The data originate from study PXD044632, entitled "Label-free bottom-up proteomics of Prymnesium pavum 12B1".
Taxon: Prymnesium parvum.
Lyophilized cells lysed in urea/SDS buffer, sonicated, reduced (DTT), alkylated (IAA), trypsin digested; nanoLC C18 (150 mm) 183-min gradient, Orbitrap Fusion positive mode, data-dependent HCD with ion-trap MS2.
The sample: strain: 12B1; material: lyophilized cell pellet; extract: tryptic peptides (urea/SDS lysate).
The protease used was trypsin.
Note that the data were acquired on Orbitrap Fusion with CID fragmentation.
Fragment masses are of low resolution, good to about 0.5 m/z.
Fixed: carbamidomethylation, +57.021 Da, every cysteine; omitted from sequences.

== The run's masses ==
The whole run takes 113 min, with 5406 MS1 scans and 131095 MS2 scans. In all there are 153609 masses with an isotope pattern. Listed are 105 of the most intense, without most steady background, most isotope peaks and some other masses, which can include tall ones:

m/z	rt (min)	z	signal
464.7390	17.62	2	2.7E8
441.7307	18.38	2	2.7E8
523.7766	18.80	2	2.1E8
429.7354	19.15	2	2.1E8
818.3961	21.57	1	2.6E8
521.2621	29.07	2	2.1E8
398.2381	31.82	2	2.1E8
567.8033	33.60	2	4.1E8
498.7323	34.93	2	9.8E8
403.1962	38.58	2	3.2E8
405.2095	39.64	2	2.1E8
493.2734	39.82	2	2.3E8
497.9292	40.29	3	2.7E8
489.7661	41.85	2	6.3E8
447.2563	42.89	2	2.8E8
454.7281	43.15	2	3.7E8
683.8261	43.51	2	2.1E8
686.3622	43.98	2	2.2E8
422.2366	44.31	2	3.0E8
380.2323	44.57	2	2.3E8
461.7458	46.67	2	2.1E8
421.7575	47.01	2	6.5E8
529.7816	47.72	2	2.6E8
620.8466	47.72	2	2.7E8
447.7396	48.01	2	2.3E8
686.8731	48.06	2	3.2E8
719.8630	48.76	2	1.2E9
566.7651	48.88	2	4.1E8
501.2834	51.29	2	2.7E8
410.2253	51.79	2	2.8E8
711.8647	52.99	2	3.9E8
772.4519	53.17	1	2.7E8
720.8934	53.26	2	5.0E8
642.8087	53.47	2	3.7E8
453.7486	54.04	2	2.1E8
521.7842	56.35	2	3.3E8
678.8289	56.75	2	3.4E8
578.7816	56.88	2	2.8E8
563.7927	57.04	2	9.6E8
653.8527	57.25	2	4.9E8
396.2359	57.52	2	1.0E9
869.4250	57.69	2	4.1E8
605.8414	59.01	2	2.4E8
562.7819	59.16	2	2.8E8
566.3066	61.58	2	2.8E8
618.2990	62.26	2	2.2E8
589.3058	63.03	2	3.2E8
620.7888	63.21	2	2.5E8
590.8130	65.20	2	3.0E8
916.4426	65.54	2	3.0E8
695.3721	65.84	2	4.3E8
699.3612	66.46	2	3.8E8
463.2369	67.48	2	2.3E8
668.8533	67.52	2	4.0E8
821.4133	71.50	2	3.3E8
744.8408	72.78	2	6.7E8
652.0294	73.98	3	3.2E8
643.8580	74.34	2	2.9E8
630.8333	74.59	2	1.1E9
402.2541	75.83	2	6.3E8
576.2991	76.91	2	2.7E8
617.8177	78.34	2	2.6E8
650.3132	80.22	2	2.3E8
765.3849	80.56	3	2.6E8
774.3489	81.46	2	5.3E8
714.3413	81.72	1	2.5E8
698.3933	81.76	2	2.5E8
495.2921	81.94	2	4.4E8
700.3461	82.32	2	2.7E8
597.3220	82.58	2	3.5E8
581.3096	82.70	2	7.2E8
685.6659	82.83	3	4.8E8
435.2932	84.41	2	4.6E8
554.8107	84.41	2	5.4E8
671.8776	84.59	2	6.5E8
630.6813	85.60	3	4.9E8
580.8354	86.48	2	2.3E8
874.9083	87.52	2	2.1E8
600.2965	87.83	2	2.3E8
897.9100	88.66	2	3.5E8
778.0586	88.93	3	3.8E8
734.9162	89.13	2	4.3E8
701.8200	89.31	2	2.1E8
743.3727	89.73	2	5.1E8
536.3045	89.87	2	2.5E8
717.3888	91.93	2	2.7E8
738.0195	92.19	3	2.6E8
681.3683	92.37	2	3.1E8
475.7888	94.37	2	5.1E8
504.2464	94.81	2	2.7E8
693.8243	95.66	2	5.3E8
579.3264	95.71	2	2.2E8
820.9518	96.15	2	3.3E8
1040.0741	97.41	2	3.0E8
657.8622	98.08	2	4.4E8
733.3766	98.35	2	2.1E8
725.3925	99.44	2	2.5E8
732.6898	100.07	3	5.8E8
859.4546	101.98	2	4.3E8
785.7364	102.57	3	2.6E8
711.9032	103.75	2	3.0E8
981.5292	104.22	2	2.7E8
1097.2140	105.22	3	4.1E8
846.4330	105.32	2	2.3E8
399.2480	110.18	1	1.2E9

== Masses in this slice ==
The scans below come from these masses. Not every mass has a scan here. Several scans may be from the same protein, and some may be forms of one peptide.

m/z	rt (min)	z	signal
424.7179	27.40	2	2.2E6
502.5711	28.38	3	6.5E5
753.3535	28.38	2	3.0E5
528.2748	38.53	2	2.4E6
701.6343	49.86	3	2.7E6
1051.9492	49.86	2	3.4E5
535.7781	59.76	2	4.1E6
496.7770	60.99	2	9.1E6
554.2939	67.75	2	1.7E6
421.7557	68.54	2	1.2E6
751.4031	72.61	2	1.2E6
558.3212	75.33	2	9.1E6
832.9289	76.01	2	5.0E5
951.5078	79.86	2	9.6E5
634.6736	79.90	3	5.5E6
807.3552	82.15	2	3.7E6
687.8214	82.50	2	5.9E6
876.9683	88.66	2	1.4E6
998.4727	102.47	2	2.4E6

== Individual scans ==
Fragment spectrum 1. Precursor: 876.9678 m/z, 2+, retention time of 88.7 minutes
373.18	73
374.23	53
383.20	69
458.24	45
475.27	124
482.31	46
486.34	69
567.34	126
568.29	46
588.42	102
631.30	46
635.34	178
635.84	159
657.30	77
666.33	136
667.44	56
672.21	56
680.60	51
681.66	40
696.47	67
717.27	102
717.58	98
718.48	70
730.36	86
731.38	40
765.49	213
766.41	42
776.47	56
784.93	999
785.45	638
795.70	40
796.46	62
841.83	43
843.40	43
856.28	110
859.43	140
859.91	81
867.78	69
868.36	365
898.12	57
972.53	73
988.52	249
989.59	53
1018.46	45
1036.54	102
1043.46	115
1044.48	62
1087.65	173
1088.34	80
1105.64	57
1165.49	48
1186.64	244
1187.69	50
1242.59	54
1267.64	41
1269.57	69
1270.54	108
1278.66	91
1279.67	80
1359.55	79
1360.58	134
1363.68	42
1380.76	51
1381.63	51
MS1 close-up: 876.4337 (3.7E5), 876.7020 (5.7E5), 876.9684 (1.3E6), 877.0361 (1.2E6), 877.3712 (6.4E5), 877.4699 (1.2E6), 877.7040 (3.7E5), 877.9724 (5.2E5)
Peak identities: 475.27 [y(4)], 588.42 [y(5) +I], 717.27 [y(6) +E], 988.52 [y(9) +DGV], 1087.65 [y(10) +V], 1186.64 [y(11) +V], 784.93 [y(15)(2+)], 567.34 [b(6)], 666.33 [b(7) +V], 765.49 [b(8) +V], 1036.54 [b(11) +DGV], 1165.49 [b(12) +E], 1278.66 [b(13) +I], 458.24 [y(4)-NH3], 1267.64 [y(12)-H2O], 1018.46 [b(11)-H2O], 868.36 [parent-H2O(2+)], 568.29 [b(6) M+1], 667.44 [b(7) M+1], 766.41 [b(8) M+1], 989.59 [y(9) M+1], 1187.69 [y(11) M+1], 1279.67 [b(13) M+1]
Candidates, best first:
1. ALPGEVVVDGVEIQEAK (confidence 99%)

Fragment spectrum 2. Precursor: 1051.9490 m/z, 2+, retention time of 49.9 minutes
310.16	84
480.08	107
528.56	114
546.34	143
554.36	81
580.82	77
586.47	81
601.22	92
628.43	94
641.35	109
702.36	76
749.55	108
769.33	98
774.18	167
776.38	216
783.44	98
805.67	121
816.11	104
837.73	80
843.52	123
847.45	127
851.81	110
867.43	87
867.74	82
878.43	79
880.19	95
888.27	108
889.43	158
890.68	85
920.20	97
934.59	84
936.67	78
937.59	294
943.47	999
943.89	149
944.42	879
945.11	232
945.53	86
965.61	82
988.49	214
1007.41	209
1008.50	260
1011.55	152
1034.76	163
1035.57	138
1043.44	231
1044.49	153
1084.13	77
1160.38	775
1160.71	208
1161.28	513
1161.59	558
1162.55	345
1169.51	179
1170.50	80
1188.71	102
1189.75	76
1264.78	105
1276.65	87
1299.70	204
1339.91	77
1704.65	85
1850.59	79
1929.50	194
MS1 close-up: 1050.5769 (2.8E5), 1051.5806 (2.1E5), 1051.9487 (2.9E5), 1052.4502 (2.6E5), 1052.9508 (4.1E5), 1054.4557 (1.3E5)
Peak identities: 546.34 [y(4)], 934.59 [y(8)], 1160.38 [y(10) +PE], 580.82 [y(10)(2+)], 943.47 [b(8)], 1169.51 [b(10) +PE], 1170.50 [b(10) M+1]
Candidates, best first:
1. GQWNGREDPEEGSDEIER (confidence 90%)

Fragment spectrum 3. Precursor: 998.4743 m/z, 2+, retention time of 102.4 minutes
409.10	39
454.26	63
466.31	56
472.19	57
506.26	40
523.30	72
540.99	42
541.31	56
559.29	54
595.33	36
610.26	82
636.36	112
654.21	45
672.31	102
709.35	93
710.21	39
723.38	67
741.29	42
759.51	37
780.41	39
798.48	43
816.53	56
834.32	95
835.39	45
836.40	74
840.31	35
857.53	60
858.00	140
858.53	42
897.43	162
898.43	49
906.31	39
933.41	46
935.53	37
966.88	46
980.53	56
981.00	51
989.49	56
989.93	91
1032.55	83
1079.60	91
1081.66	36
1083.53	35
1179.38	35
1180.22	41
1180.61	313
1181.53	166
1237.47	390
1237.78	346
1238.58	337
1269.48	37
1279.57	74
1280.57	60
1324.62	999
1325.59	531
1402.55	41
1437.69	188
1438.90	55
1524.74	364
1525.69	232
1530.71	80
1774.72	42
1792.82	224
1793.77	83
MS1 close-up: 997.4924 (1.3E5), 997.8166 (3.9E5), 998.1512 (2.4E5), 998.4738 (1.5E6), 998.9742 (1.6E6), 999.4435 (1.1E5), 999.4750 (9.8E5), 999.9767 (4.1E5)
Peak identities: 466.31 [y(4)], 595.33 [y(5) +E], 709.35 [y(6) +N], 840.31 [y(7) +M], 897.43 [y(8) +G], 1083.53 [y(9) +W], 1180.61 [y(10) +P], 1237.47 [y(11) +G], 1324.62 [y(12) +S], 1437.69 [y(13) +I], 1524.74 [y(14) +S], 472.19 [b(5)], 559.29 [b(6) +S], 672.31 [b(7) +I], 759.51 [b(8) +S], 816.53 [b(9) +G], 1530.71 [b(15)], 1792.82 [b(17) +YV], 610.26 [y(11)-H2O(2+)], 454.26 [b(5)-H2O], 541.31 [b(6)-H2O], 741.29 [b(8)-H2O], 798.48 [b(9)-H2O], 1081.66 [b(11)-H2O], 989.49 [parent-H2O(2+)], 710.21 [y(6) M+1], 898.43 [y(8) M+1], 1181.53 [y(10) M+1], 1325.59 [y(12) M+1], 1525.69 [y(14) M+1], 1793.77 [b(17) M+1]
Candidates, best first:
1. VGDSISISGPWGMNEYVGK (confidence 99%)

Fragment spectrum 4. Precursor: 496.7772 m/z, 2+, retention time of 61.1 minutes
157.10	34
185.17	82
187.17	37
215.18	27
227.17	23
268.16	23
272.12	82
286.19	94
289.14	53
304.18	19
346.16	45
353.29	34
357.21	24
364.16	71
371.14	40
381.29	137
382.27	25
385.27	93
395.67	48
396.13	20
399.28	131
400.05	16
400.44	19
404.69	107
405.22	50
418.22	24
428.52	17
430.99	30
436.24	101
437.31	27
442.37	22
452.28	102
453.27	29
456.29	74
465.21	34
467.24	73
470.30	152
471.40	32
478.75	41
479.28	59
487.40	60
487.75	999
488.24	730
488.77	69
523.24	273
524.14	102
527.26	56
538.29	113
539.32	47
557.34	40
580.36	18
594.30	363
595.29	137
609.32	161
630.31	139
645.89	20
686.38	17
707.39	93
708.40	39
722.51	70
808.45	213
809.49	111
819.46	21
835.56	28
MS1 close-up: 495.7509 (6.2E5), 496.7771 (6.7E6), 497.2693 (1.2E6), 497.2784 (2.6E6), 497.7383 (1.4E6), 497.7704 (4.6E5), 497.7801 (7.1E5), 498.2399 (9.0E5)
Peak identities: 289.14 [y(2) +NR], 436.24 [y(3) +F], 523.24 [y(4) +S], 594.30 [y(5) +A], 707.39 [y(6) +I], 808.45 [y(7) +T], 404.69 [y(7)(2+)], 185.17 [b(2) +LA], 286.19 [b(3) +T], 399.28 [b(4) +I], 470.30 [b(5) +A], 557.34 [b(6) +S], 272.12 [y(2)-NH3], 418.22 [y(3)-H2O], 268.16 [b(3)-H2O], 381.29 [b(4)-H2O], 452.28 [b(5)-H2O], 686.38 [b(7)-H2O], 487.75 [parent-H2O(2+)], 382.27 [b(4)-H2O M+1], 437.31 [y(3) M+1], 453.27 [b(5)-H2O M+1], 471.40 [b(5) M+1], 524.14 [y(4) M+1], 595.29 [y(5) M+1], 708.40 [y(6) M+1], 809.49 [y(7) M+1]
Candidates, best first:
1. LATIASFNR (confidence 99%)

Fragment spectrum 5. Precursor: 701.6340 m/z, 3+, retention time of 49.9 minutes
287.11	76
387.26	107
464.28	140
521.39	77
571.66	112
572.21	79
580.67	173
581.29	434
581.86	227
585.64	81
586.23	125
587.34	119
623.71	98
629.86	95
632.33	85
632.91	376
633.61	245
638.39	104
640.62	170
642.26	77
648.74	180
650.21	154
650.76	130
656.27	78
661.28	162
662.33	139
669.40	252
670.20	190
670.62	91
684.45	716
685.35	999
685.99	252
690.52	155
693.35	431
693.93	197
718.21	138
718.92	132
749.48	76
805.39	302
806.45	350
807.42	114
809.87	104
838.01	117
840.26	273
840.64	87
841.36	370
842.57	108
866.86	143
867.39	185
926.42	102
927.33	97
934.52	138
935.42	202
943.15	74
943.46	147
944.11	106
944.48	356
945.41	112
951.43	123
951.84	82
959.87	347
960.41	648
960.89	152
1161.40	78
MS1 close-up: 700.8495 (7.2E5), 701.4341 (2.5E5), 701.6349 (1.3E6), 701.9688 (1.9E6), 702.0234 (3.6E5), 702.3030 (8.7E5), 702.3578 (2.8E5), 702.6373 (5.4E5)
The same neutral mass as scan 2, at another charge and at about the same time. Recurring here: that scan's b(8), y(8) and y(10)(2+).
Peak identities: 661.28 [y(5)], 805.39 [y(7) +GS], 934.52 [y(8) +E], 580.67 [y(10)(2+) +PE], 638.39 [y(11)(2+) +D], 866.86 [y(15)(2+)], 959.87 [y(16)(2+) +W], 943.46 [b(8)], 585.64 [b(10)(2+) +PE], 650.21 [b(11)(2+) +E], 287.11 [y(2)-NH3], 926.42 [b(8)-NH3], 669.40 [b(12)-H2O(2+)]
Candidates, best first:
1. GQWNGREDPEEGSDEIER (confidence 90%)

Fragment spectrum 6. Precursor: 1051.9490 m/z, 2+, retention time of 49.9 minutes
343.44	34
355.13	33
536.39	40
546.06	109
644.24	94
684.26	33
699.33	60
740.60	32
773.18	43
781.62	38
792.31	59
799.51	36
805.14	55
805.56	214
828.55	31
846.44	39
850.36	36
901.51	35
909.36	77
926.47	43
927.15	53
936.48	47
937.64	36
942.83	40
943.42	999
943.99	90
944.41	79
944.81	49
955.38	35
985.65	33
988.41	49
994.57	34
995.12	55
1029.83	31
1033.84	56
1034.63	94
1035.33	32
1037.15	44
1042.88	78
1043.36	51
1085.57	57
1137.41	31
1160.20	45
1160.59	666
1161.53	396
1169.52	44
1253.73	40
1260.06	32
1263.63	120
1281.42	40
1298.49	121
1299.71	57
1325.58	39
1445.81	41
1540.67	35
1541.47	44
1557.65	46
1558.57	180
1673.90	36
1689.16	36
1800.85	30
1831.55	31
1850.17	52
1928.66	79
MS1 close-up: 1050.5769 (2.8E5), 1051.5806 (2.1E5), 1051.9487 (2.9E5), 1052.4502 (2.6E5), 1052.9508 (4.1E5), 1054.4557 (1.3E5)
Same precursor as scan 2 and at about the same time. Recurring here: scan 2's b(8), b(10), y(4) and y(10).
Peak identities: 546.06 [y(4)], 805.56 [y(7) +GSD], 1160.59 [y(10) +PEE], 699.33 [b(6)], 828.55 [b(7) +E], 943.42 [b(8) +D], 1169.52 [b(10) +PE], 1298.49 [b(11) +E], 1557.65 [b(14) +GSD], 1928.66 [b(17) +EIE], 644.24 [y(5)-NH3], 355.13 [b(3)-NH3], 926.47 [b(8)-NH3], 1281.42 [b(11)-NH3], 1540.67 [b(14)-NH3], 1161.53 [y(10) M+1]
Candidates, best first:
1. GQWNGREDPEEGSDEIER (confidence 90%)

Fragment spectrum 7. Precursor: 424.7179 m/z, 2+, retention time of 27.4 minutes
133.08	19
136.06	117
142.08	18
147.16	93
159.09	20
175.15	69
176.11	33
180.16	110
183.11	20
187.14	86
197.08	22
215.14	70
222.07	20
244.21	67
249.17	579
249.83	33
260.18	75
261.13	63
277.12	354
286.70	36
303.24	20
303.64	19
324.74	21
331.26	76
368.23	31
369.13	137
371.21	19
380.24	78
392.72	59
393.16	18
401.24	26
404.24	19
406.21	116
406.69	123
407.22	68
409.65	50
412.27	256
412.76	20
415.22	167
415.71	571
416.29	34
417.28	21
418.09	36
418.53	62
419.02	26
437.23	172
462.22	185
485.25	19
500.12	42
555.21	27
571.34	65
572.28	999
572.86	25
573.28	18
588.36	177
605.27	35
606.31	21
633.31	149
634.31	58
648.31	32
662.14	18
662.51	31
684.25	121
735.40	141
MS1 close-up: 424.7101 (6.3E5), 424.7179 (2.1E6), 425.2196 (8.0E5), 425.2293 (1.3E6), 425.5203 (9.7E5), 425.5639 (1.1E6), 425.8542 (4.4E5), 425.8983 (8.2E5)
Peak identities: 147.16 [y(1) +K], 244.21 [y(2) +P], 412.27 [y(4) +PA], 572.28 [y(5) +C], 286.70 [y(5)(2+)], 735.40 [y(6) +Y], 368.23 [y(6)(2+)], 277.12 [b(2) +LY], 437.23 [b(3) +C], 605.27 [b(5) +PA], 684.25 [b(6)-H2O], 249.17 [a(2)], 415.71 [parent-H2O(2+)], 136.06 [imm. Y]
Candidates, best first:
1. LYCPAPK (confidence 98%)

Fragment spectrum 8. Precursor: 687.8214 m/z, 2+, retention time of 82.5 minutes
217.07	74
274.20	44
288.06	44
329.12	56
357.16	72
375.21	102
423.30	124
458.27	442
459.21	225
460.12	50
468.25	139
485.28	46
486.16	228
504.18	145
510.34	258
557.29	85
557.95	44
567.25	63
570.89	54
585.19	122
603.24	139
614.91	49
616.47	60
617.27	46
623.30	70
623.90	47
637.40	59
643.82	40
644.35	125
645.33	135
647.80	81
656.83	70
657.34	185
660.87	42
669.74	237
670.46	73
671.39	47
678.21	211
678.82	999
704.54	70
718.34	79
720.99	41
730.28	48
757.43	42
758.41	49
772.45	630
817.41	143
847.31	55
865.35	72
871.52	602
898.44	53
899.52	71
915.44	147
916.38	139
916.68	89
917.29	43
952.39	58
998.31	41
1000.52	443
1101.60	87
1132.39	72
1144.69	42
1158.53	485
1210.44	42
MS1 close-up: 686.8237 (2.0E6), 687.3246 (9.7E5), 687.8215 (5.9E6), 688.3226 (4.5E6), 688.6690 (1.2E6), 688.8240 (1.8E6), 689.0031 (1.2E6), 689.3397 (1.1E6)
Peak identities: 423.30 [y(3) +YLK], 510.34 [y(4) +S], 657.34 [y(5) +F], 772.45 [y(6) +D], 871.52 [y(7) +V], 1000.52 [y(8) +E], 1101.60 [y(9) +T], 1158.53 [y(10) +G], 637.40 [y(11)(2+) +D], 217.07 [b(2) +TD], 274.20 [b(3) +G], 375.21 [b(4) +T], 504.18 [b(5) +E], 603.24 [b(6) +V], 718.34 [b(7) +D], 865.35 [b(8) +F], 952.39 [b(9) +S], 357.16 [b(4)-H2O], 486.16 [b(5)-H2O], 585.19 [b(6)-H2O], 847.31 [b(8)-H2O], 678.82 [parent-H2O(2+)]
Candidates, best first:
1. TDGTEVDFSYLK (confidence 99%)

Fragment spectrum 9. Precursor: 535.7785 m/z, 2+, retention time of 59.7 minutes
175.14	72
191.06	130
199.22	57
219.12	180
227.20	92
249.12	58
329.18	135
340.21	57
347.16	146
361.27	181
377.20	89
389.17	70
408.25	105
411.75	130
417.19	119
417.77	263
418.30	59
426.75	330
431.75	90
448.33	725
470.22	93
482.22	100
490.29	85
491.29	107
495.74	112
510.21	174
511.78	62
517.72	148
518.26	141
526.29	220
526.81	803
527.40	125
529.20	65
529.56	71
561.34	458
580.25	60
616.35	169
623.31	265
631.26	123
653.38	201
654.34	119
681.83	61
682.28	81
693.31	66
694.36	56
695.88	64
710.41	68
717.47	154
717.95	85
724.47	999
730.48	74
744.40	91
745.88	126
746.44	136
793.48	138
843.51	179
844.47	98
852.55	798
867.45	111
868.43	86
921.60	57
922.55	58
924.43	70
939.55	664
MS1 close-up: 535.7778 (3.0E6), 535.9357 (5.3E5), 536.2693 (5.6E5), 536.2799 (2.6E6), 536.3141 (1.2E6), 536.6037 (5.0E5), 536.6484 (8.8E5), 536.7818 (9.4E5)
Peak identities: 361.27 [y(3) +TLK], 448.33 [y(4) +S], 561.34 [y(5) +L], 724.47 [y(6) +Y], 852.55 [y(7) +Q], 426.75 [y(7)(2+)], 939.55 [y(8) +S], 219.12 [b(2) +MS], 347.16 [b(3) +Q], 510.21 [b(4) +Y], 623.31 [b(5) +L], 710.41 [b(6) +S], 924.43 [b(8) +TL], 921.60 [y(8)-H2O], 922.55 [y(8)-NH3], 329.18 [b(3)-H2O], 693.31 [b(6)-NH3], 793.48 [b(7)-H2O], 191.06 [a(2)], 482.22 [a(4)], 526.81 [parent-H2O(2+)]
Candidates, best first:
1. MSQYLSTLK (confidence 99%)

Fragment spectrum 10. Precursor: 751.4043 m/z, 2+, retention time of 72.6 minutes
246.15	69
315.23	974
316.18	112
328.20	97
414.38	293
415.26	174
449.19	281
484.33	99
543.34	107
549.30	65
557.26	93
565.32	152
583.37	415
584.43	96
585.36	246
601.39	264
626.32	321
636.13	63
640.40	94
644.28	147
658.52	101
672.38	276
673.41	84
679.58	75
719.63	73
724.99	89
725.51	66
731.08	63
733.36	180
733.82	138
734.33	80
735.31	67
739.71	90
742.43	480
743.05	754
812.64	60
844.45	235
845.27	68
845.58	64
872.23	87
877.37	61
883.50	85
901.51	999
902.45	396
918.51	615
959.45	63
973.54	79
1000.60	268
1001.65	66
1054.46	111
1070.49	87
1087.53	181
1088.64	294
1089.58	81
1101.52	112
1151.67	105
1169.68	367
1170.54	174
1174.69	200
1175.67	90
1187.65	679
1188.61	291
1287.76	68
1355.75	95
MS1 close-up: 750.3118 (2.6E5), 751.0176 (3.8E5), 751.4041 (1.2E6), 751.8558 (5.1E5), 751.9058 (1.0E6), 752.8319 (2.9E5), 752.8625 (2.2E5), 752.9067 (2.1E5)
Peak identities: 315.23 [y(3) +PAK], 414.38 [y(4) +V], 543.34 [y(5) +E], 672.38 [y(6) +E], 844.45 [y(8) +TA], 901.51 [y(9) +G], 1000.60 [y(10) +V], 1087.53 [y(11) +S], 1174.69 [y(12) +S], 1287.76 [y(13) +L], 644.28 [y(13)(2+)], 328.20 [b(3) +TLL], 415.26 [b(4) +S], 601.39 [b(6) +SV], 658.52 [b(7) +G], 959.45 [b(10) +TAE], 1088.64 [b(11) +E], 1187.65 [b(12) +V], 1355.75 [b(14) +PA], 725.51 [y(7)-H2O], 883.50 [y(9)-H2O], 484.33 [b(5)-H2O], 583.37 [b(6)-H2O], 640.40 [b(7)-H2O], 812.64 [b(9)-H2O], 1169.68 [b(12)-H2O], 1070.49 [b(11)-H2O or y(11)-NH3], 742.43 [parent-H2O(2+)], 584.43 [b(6)-H2O M+1], 673.41 [y(6) M+1], 845.27 [y(8) M+1], 902.45 [y(9) M+1], 1001.65 [y(10) M+1], 1089.58 [b(11) M+1], 1170.54 [b(12)-H2O M+1], 1175.67 [y(12) M+1], 1188.61 [b(12) M+1]
Candidates, best first:
1. TLLSSVGTAEEVPAK (confidence 99%)

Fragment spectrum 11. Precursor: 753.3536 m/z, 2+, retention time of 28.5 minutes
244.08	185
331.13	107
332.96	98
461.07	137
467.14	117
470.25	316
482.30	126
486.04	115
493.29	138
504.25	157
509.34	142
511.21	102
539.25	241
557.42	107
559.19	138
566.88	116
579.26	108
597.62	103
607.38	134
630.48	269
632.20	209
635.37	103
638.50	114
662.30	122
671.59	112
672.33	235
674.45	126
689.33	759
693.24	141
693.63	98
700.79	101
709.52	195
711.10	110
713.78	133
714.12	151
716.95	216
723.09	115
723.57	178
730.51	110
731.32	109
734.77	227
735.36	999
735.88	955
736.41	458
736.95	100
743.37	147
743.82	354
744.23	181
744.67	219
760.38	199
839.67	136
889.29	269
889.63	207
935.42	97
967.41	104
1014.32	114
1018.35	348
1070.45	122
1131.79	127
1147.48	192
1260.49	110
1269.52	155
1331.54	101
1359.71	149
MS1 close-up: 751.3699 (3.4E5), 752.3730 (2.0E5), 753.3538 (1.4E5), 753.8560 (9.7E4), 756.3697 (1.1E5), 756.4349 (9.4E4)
Peak identities: 504.25 [y(4)], 632.20 [y(5) +K], 760.38 [y(6) +Q], 889.29 [y(7) +E], 1018.35 [y(8) +E], 1147.48 [y(9) +E], 1260.49 [y(10) +L], 674.45 [y(11)(2+) +S], 1331.54 [b(12)], 743.37 [y(6)-NH3], 470.25 [b(5)-H2O], 331.13 [a(4)], 744.23 [parent-H2O(2+)]
Candidates, best first:
1. SASLEEEQKEAER (confidence 99%)

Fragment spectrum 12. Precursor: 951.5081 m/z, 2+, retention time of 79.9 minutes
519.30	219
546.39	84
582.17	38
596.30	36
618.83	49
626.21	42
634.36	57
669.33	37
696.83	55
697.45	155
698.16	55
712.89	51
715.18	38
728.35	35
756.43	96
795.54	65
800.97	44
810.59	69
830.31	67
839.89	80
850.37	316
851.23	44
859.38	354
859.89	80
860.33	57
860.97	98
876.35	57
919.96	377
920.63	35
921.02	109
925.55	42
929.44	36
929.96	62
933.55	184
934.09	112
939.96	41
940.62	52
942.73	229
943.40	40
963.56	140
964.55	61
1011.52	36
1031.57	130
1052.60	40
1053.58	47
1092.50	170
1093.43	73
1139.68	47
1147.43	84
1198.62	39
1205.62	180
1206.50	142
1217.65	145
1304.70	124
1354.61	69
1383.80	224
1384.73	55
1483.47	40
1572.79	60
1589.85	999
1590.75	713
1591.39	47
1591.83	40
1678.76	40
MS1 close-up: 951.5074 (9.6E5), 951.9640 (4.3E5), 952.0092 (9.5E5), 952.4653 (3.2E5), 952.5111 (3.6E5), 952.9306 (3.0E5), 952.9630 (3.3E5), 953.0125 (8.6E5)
Peak identities: 519.30 [y(5)], 634.36 [y(6) +D], 850.37 [y(8) +SE], 963.56 [y(9) +L], 1092.50 [y(10) +E], 1205.62 [y(11) +L], 1304.70 [y(12) +V], 1589.85 [y(15) +PST], 795.54 [y(15)(2+)], 859.38 [y(16)(2+) +K], 697.45 [b(7)], 810.59 [b(8) +L], 1052.60 [b(10) +EL], 1139.68 [b(11) +S], 1383.80 [b(13) +ED], 1572.79 [y(15)-NH3], 942.73 [parent-H2O(2+)], 851.23 [y(8) M+1], 964.55 [y(9) M+1], 1093.43 [y(10) M+1], 1206.50 [y(11) M+1], 1384.73 [b(13) M+1], 1590.75 [y(15) M+1]
Candidates, best first:
1. ALKPSTVLELSEDGTSVR (confidence 99%)

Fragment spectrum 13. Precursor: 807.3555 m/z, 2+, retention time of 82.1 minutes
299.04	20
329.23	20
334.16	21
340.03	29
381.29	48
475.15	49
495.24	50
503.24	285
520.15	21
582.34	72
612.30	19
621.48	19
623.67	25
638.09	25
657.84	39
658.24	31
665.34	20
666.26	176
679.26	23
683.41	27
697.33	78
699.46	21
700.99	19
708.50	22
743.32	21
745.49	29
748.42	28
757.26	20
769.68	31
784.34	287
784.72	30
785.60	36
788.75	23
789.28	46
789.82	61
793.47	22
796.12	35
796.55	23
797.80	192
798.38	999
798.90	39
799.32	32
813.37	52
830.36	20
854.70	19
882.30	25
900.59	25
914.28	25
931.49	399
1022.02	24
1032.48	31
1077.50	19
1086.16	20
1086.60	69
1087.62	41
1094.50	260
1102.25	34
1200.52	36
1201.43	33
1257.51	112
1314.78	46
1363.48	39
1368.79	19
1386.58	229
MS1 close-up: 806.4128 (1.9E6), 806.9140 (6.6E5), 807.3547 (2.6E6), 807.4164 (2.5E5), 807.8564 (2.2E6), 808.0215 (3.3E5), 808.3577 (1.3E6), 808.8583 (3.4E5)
Peak identities: 381.29 [y(3) +FSK], 495.24 [y(4) +N], 582.34 [y(5) +S], 697.33 [y(6) +D], 784.34 [y(7) +S], 931.49 [y(8) +F], 1094.50 [y(9) +Y], 1257.51 [y(10) +Y], 1386.58 [y(11) +E], 743.32 [y(12)(2+) +V], 520.15 [b(4)], 683.41 [b(5) +Y], 830.36 [b(6) +F], 1032.48 [b(8) +SD], 679.26 [y(6)-H2O], 1077.50 [y(9)-NH3], 503.24 [b(4)-NH3], 665.34 [b(5)-H2O], 666.26 [b(5)-NH3], 813.37 [b(6)-NH3], 1363.48 [b(11)-NH3], 329.23 [a(3)], 798.38 [parent-H2O(2+)]
Candidates, best first:
1. QVEYYFSDSNFSK (confidence 99%)

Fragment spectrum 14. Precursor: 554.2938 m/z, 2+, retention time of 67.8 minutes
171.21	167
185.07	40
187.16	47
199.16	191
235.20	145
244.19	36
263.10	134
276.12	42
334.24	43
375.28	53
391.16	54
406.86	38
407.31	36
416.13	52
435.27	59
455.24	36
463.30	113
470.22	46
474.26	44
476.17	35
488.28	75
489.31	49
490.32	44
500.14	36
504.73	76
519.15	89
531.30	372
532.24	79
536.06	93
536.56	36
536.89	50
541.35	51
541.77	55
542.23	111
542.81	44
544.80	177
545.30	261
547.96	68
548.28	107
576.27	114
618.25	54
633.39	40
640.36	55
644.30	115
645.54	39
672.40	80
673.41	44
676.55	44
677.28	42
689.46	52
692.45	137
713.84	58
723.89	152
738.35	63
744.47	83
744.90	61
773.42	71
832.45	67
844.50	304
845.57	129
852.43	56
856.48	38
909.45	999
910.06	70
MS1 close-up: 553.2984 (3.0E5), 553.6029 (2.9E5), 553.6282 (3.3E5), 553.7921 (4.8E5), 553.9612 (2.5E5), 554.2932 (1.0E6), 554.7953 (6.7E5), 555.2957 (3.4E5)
Peak identities: 276.12 [y(2) +EK], 375.28 [y(3) +V], 488.28 [y(4) +L], 692.45 [y(6) +GF], 852.43 [y(7) +C], 909.45 [y(8) +G], 199.16 [b(2) +VV], 416.13 [b(4) +GC], 832.45 [b(8)], 470.22 [y(4)-H2O], 171.21 [a(2)], 545.30 [parent-H2O(2+)]
Candidates, best first:
1. VVGCGFLVEK (confidence 99%)

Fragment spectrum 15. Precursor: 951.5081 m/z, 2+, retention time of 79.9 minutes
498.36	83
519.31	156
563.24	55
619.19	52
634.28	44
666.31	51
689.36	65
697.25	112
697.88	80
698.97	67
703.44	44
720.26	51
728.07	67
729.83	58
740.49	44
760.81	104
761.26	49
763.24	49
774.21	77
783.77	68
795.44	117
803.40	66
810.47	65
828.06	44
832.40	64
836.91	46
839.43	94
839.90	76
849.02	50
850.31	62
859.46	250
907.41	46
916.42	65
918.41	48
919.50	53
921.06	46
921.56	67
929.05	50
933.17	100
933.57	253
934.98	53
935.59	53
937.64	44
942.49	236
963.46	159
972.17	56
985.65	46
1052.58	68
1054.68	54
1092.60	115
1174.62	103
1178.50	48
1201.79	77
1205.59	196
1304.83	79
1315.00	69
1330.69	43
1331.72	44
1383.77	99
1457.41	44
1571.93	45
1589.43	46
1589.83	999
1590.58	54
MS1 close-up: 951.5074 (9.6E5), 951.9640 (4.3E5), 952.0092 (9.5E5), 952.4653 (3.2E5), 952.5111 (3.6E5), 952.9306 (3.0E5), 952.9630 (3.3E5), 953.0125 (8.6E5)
Same precursor as scan 12 and at about the same time. The peaks in common include scan 12's y(8), y(9), y(10), y(11), y(12), y(15), y(15)(2+) and y(16)(2+).
Peak identities: 519.31 [y(5)], 634.28 [y(6) +D], 763.24 [y(7) +E], 850.31 [y(8) +S], 963.46 [y(9) +L], 1092.60 [y(10) +E], 1205.59 [y(11) +L], 1304.83 [y(12) +V], 703.44 [y(13)(2+) +T], 1589.83 [y(15) +PS], 795.44 [y(15)(2+)], 859.46 [y(16)(2+) +K], 697.25 [b(7)], 810.47 [b(8) +L], 1052.58 [b(10) +EL], 1383.77 [b(13) +SED], 832.40 [y(8)-H2O], 921.56 [b(9)-H2O], 942.49 [parent-H2O(2+)]
Candidates, best first:
1. ALKPSTVLELSEDGTSVR (confidence 99%)

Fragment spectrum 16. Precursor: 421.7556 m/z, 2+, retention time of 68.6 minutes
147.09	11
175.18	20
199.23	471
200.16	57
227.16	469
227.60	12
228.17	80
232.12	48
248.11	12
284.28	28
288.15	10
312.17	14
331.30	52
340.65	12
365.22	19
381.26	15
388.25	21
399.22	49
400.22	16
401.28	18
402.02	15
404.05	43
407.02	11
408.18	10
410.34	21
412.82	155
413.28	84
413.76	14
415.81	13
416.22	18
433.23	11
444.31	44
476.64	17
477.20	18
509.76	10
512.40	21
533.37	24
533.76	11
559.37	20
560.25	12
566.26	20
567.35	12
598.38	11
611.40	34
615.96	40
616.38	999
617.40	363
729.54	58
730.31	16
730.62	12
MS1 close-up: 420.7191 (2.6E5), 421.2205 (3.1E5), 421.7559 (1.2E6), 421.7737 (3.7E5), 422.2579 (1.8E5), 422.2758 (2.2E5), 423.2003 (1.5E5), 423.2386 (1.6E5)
Peak identities: 232.12 [y(2) +GR], 331.30 [y(3) +V], 444.31 [y(4) +L], 559.37 [y(5) +D], 616.38 [y(6) +G], 729.54 [y(7) +L], 227.16 [b(2) +LL], 284.28 [b(3) +G], 399.22 [b(4) +D], 512.40 [b(5) +L], 611.40 [b(6) +V], 199.23 [a(2)], 412.82 [parent-H2O(2+)], 400.22 [b(4) M+1], 617.40 [y(6) M+1]
Candidates, best first:
1. LLGDLVGR (confidence 99%)

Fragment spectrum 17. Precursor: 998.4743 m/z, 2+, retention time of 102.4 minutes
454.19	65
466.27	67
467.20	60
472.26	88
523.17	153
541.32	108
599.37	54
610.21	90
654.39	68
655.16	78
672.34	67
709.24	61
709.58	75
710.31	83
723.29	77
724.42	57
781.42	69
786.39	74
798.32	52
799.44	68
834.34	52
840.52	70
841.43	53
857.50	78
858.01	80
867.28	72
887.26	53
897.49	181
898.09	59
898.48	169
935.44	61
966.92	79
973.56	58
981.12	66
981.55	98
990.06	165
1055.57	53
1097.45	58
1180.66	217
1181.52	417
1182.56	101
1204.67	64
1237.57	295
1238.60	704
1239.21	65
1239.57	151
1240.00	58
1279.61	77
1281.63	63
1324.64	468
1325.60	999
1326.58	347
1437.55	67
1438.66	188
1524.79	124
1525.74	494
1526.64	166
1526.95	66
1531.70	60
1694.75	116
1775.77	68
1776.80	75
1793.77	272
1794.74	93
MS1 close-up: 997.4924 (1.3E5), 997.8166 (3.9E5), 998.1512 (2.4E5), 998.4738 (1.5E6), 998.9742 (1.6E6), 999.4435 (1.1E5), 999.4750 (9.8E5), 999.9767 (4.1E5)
Same precursor as scan 3 and at about the same time. The peaks in common include that scan's y(4), y(6), y(7), y(8), y(10), y(11), y(12) and y(14).
Peak identities: 466.27 [y(4)], 709.58 [y(6) +NE], 840.52 [y(7) +M], 897.49 [y(8) +G], 1180.66 [y(10) +PW], 1237.57 [y(11) +G], 1324.64 [y(12) +S], 1524.79 [y(14) +SI], 472.26 [b(5)], 672.34 [b(7) +SI], 710.31 [y(13)-H2O(2+)], 454.19 [b(5)-H2O], 541.32 [b(6)-H2O], 654.39 [b(7)-H2O], 799.44 [b(9)-NH3], 1775.77 [b(17)-NH3], 1776.80 [b(17)-NH3 M+1]
Candidates, best first:
1. VGDSISISGPWGMNEYVGK (confidence 99%)

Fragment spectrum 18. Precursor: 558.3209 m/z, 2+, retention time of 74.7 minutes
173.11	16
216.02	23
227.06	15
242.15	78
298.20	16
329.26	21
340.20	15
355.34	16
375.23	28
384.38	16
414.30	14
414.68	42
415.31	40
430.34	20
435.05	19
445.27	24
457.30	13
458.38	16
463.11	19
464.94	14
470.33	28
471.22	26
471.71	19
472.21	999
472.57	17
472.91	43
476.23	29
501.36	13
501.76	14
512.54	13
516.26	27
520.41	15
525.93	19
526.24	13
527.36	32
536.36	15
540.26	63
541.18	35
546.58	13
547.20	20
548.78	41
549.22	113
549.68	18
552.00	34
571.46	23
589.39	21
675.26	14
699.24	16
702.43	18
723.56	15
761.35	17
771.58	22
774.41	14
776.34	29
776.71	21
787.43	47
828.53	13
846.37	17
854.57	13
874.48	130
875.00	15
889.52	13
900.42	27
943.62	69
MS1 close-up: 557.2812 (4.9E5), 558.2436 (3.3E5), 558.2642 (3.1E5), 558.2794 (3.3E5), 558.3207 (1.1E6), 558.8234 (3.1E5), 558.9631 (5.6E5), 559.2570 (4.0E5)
Peak identities: 375.23 [y(3) +SIR], 476.23 [y(4) +T], 589.39 [y(5) +L], 943.62 [y(9)], 472.21 [y(9)(2+)], 527.36 [b(6)], 571.46 [y(5)-H2O], 771.58 [y(7)-H2O], 242.15 [a(3)], 549.22 [parent-H2O(2+)]
Candidates, best first:
1. TAPGSLLTSIR (confidence 99%)

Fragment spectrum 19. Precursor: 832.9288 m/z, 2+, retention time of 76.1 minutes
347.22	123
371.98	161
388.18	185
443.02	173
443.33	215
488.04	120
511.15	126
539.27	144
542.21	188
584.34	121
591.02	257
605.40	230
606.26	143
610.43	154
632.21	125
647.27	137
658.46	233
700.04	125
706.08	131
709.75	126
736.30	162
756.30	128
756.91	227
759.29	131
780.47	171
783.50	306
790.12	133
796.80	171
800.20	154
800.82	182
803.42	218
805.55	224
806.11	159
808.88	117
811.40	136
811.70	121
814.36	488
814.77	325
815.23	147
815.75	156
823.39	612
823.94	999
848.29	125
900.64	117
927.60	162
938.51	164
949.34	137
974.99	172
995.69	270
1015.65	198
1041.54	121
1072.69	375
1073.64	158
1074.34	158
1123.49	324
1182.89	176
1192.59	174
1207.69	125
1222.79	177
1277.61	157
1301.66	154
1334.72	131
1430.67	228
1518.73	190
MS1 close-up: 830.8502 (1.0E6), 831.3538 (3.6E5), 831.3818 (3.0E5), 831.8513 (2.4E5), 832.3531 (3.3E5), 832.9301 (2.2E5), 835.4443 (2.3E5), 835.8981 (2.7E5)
Peak identities: 610.43 [y(6)], 780.47 [y(8) +AV], 995.69 [y(10) +SQ], 1123.49 [y(11) +Q], 1222.79 [y(12) +V], 371.98 [b(3) +[Acetyl]-AEE], 443.33 [b(4) +A], 542.21 [b(5) +V], 1192.59 [b(11)], 1334.72 [b(13) +AA], 1518.73 [b(15) +AL], 938.51 [b(9)-H2O], 823.94 [parent-H2O(2+)]
Candidates, best first:
1. [Acetyl]-AEEAVQSQAVHAAALK (confidence 99%)

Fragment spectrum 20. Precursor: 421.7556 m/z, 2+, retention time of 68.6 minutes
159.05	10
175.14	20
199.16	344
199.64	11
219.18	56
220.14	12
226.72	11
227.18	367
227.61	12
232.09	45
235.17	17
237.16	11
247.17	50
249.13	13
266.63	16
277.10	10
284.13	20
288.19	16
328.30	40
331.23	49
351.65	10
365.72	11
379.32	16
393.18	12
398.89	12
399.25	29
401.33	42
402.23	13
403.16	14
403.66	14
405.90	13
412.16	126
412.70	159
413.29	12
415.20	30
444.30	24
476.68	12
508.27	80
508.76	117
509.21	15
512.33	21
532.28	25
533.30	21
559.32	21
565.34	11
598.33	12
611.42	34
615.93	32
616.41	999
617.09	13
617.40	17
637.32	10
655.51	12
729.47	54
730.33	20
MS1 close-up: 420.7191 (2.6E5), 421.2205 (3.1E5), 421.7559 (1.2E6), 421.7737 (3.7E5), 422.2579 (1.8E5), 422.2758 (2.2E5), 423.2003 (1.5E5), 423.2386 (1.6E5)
Same precursor as scan 16 and at about the same time. The peaks in common include scan 16's b(5), b(6), y(2), y(3), y(4), y(5), y(6) and y(7).
Peak identities: 232.09 [y(2) +GR], 331.23 [y(3) +V], 444.30 [y(4) +L], 559.32 [y(5) +D], 616.41 [y(6) +G], 729.47 [y(7) +L], 227.18 [b(2) +LL], 399.25 [b(4) +GD], 512.33 [b(5) +L], 611.42 [b(6) +V], 199.16 [a(2)], 412.70 [parent-H2O(2+)], 730.33 [y(7) M+1]
Candidates, best first:
1. LLGDLVGR (confidence 99%)

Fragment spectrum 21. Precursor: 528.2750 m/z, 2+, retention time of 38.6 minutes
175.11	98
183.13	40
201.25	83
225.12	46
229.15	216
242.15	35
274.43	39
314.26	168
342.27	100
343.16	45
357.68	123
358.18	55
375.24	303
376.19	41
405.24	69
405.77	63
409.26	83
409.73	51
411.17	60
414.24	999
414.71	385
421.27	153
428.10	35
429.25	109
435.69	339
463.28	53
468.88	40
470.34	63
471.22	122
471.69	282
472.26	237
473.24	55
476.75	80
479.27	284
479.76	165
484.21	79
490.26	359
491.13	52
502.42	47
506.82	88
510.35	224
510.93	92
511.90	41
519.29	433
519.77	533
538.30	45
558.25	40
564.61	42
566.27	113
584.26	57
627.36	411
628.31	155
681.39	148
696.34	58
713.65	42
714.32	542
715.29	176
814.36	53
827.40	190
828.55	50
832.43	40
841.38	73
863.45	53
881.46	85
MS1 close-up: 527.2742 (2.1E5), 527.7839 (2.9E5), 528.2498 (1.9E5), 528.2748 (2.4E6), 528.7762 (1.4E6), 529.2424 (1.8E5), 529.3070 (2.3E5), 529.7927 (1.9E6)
Peak identities: 175.11 [y(1) +R], 375.24 [y(3) +TV], 490.26 [y(4) +D], 627.36 [y(5) +H], 714.32 [y(6) +S], 357.68 [y(6)(2+)], 827.40 [y(7) +L], 414.24 [y(7)(2+)], 471.69 [y(8)(2+) +D], 229.15 [b(2) +LD], 342.27 [b(3) +L], 429.25 [b(4) +S], 566.27 [b(5) +H], 681.39 [b(6) +D], 881.46 [b(8) +TV], 696.34 [y(6)-H2O], 411.17 [b(4)-H2O], 863.45 [b(8)-H2O], 201.25 [a(2)], 538.30 [a(5)], 314.26 [a(3) or y(5)(2+)], 519.29 [parent-H2O(2+)], 376.19 [y(3) M+1], 491.13 [y(4) M+1], 628.31 [y(5) M+1], 715.29 [y(6) M+1], 828.55 [y(7) M+1]
Candidates, best first:
1. LDLSHDTVR (confidence 99%)

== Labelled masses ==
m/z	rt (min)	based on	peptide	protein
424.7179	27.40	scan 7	LYCPAPK	NADH-cytochrome b5 reductase (A0AB34JGY7)
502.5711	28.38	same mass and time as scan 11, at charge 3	SASLEEEQKEAER	Uncharacterized protein (A0AB34K7B7)
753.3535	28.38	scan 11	SASLEEEQKEAER	Uncharacterized protein (A0AB34K7B7)
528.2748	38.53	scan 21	LDLSHDTVR	NADH-cytochrome b5 reductase (A0AB34JGY7)
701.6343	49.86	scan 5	GQWNGREDPEEGSDEIER	NADH-cytochrome b5 reductase (A0AB34JGY7)
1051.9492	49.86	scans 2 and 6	GQWNGREDPEEGSDEIER	NADH-cytochrome b5 reductase (A0AB34JGY7)
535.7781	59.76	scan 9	MSQYLSTLK	NADH-cytochrome b5 reductase (A0AB34JGY7)
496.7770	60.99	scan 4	LATIASFNR	HTH La-type RNA-binding domain-containing protein (A0AB34K7Y3)
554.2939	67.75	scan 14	VVGCGFLVEK	Phosphoribosyltransferase domain-containing protein (A0AB34KA28)
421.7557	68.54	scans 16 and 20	LLGDLVGR	Uncharacterized protein (A0AB34K6A2)
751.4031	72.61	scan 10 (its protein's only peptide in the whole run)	TLLSSVGTAEEVPAK	Pyrroline-5-carboxylate reductase (A0AB34IV80) (rests on one peptide)
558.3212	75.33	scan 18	TAPGSLLTSIR	Uncharacterized protein (A0AB34K7B7)
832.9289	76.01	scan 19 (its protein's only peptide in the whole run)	[Acetyl]-AEEAVQSQAVHAAALK	TFIID subunit TAF5 NTD2 domain-containing protein (A0AB34K5I6) (rests on one peptide)
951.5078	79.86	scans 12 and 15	ALKPSTVLELSEDGTSVR	HTH La-type RNA-binding domain-containing protein (A0AB34K7Y3)
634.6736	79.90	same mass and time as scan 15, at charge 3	ALKPSTVLELSEDGTSVR	HTH La-type RNA-binding domain-containing protein (A0AB34K7Y3)
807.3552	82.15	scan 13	QVEYYFSDSNFSK	HTH La-type RNA-binding domain-containing protein (A0AB34K7Y3)
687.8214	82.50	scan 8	TDGTEVDFSYLK	HTH La-type RNA-binding domain-containing protein (A0AB34K7Y3)
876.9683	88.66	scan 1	ALPGEVVVDGVEIQEAK	Nudix hydrolase domain-containing protein (A0AB34K4M1)
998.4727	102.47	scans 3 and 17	VGDSISISGPWGMNEYVGK	NADH-cytochrome b5 reductase (A0AB34JGY7)

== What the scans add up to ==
- Scans 2, 3, 5, 6, 7, 9, 17 and 21: 5 peptides of NADH-cytochrome b5 reductase (AB1Y20_023519, A0AB34JGY7). These scans cover residues 70-78, 100-106, 111-128 and 163-190 of its 333 residues.
- Scans 4, 8, 12, 13 and 15: 4 peptides of HTH La-type RNA-binding domain-containing protein (AB1Y20_000339, A0AB34K7Y3). These scans cover residues 36-48, 66-74, 90-107 and 195-206 of its 375 residues.
- Scans 11 and 18: 2 peptides of Uncharacterized protein (AB1Y20_000155, A0AB34K7B7). These scans cover residues 74-86 and 408-418 of its 436 residues.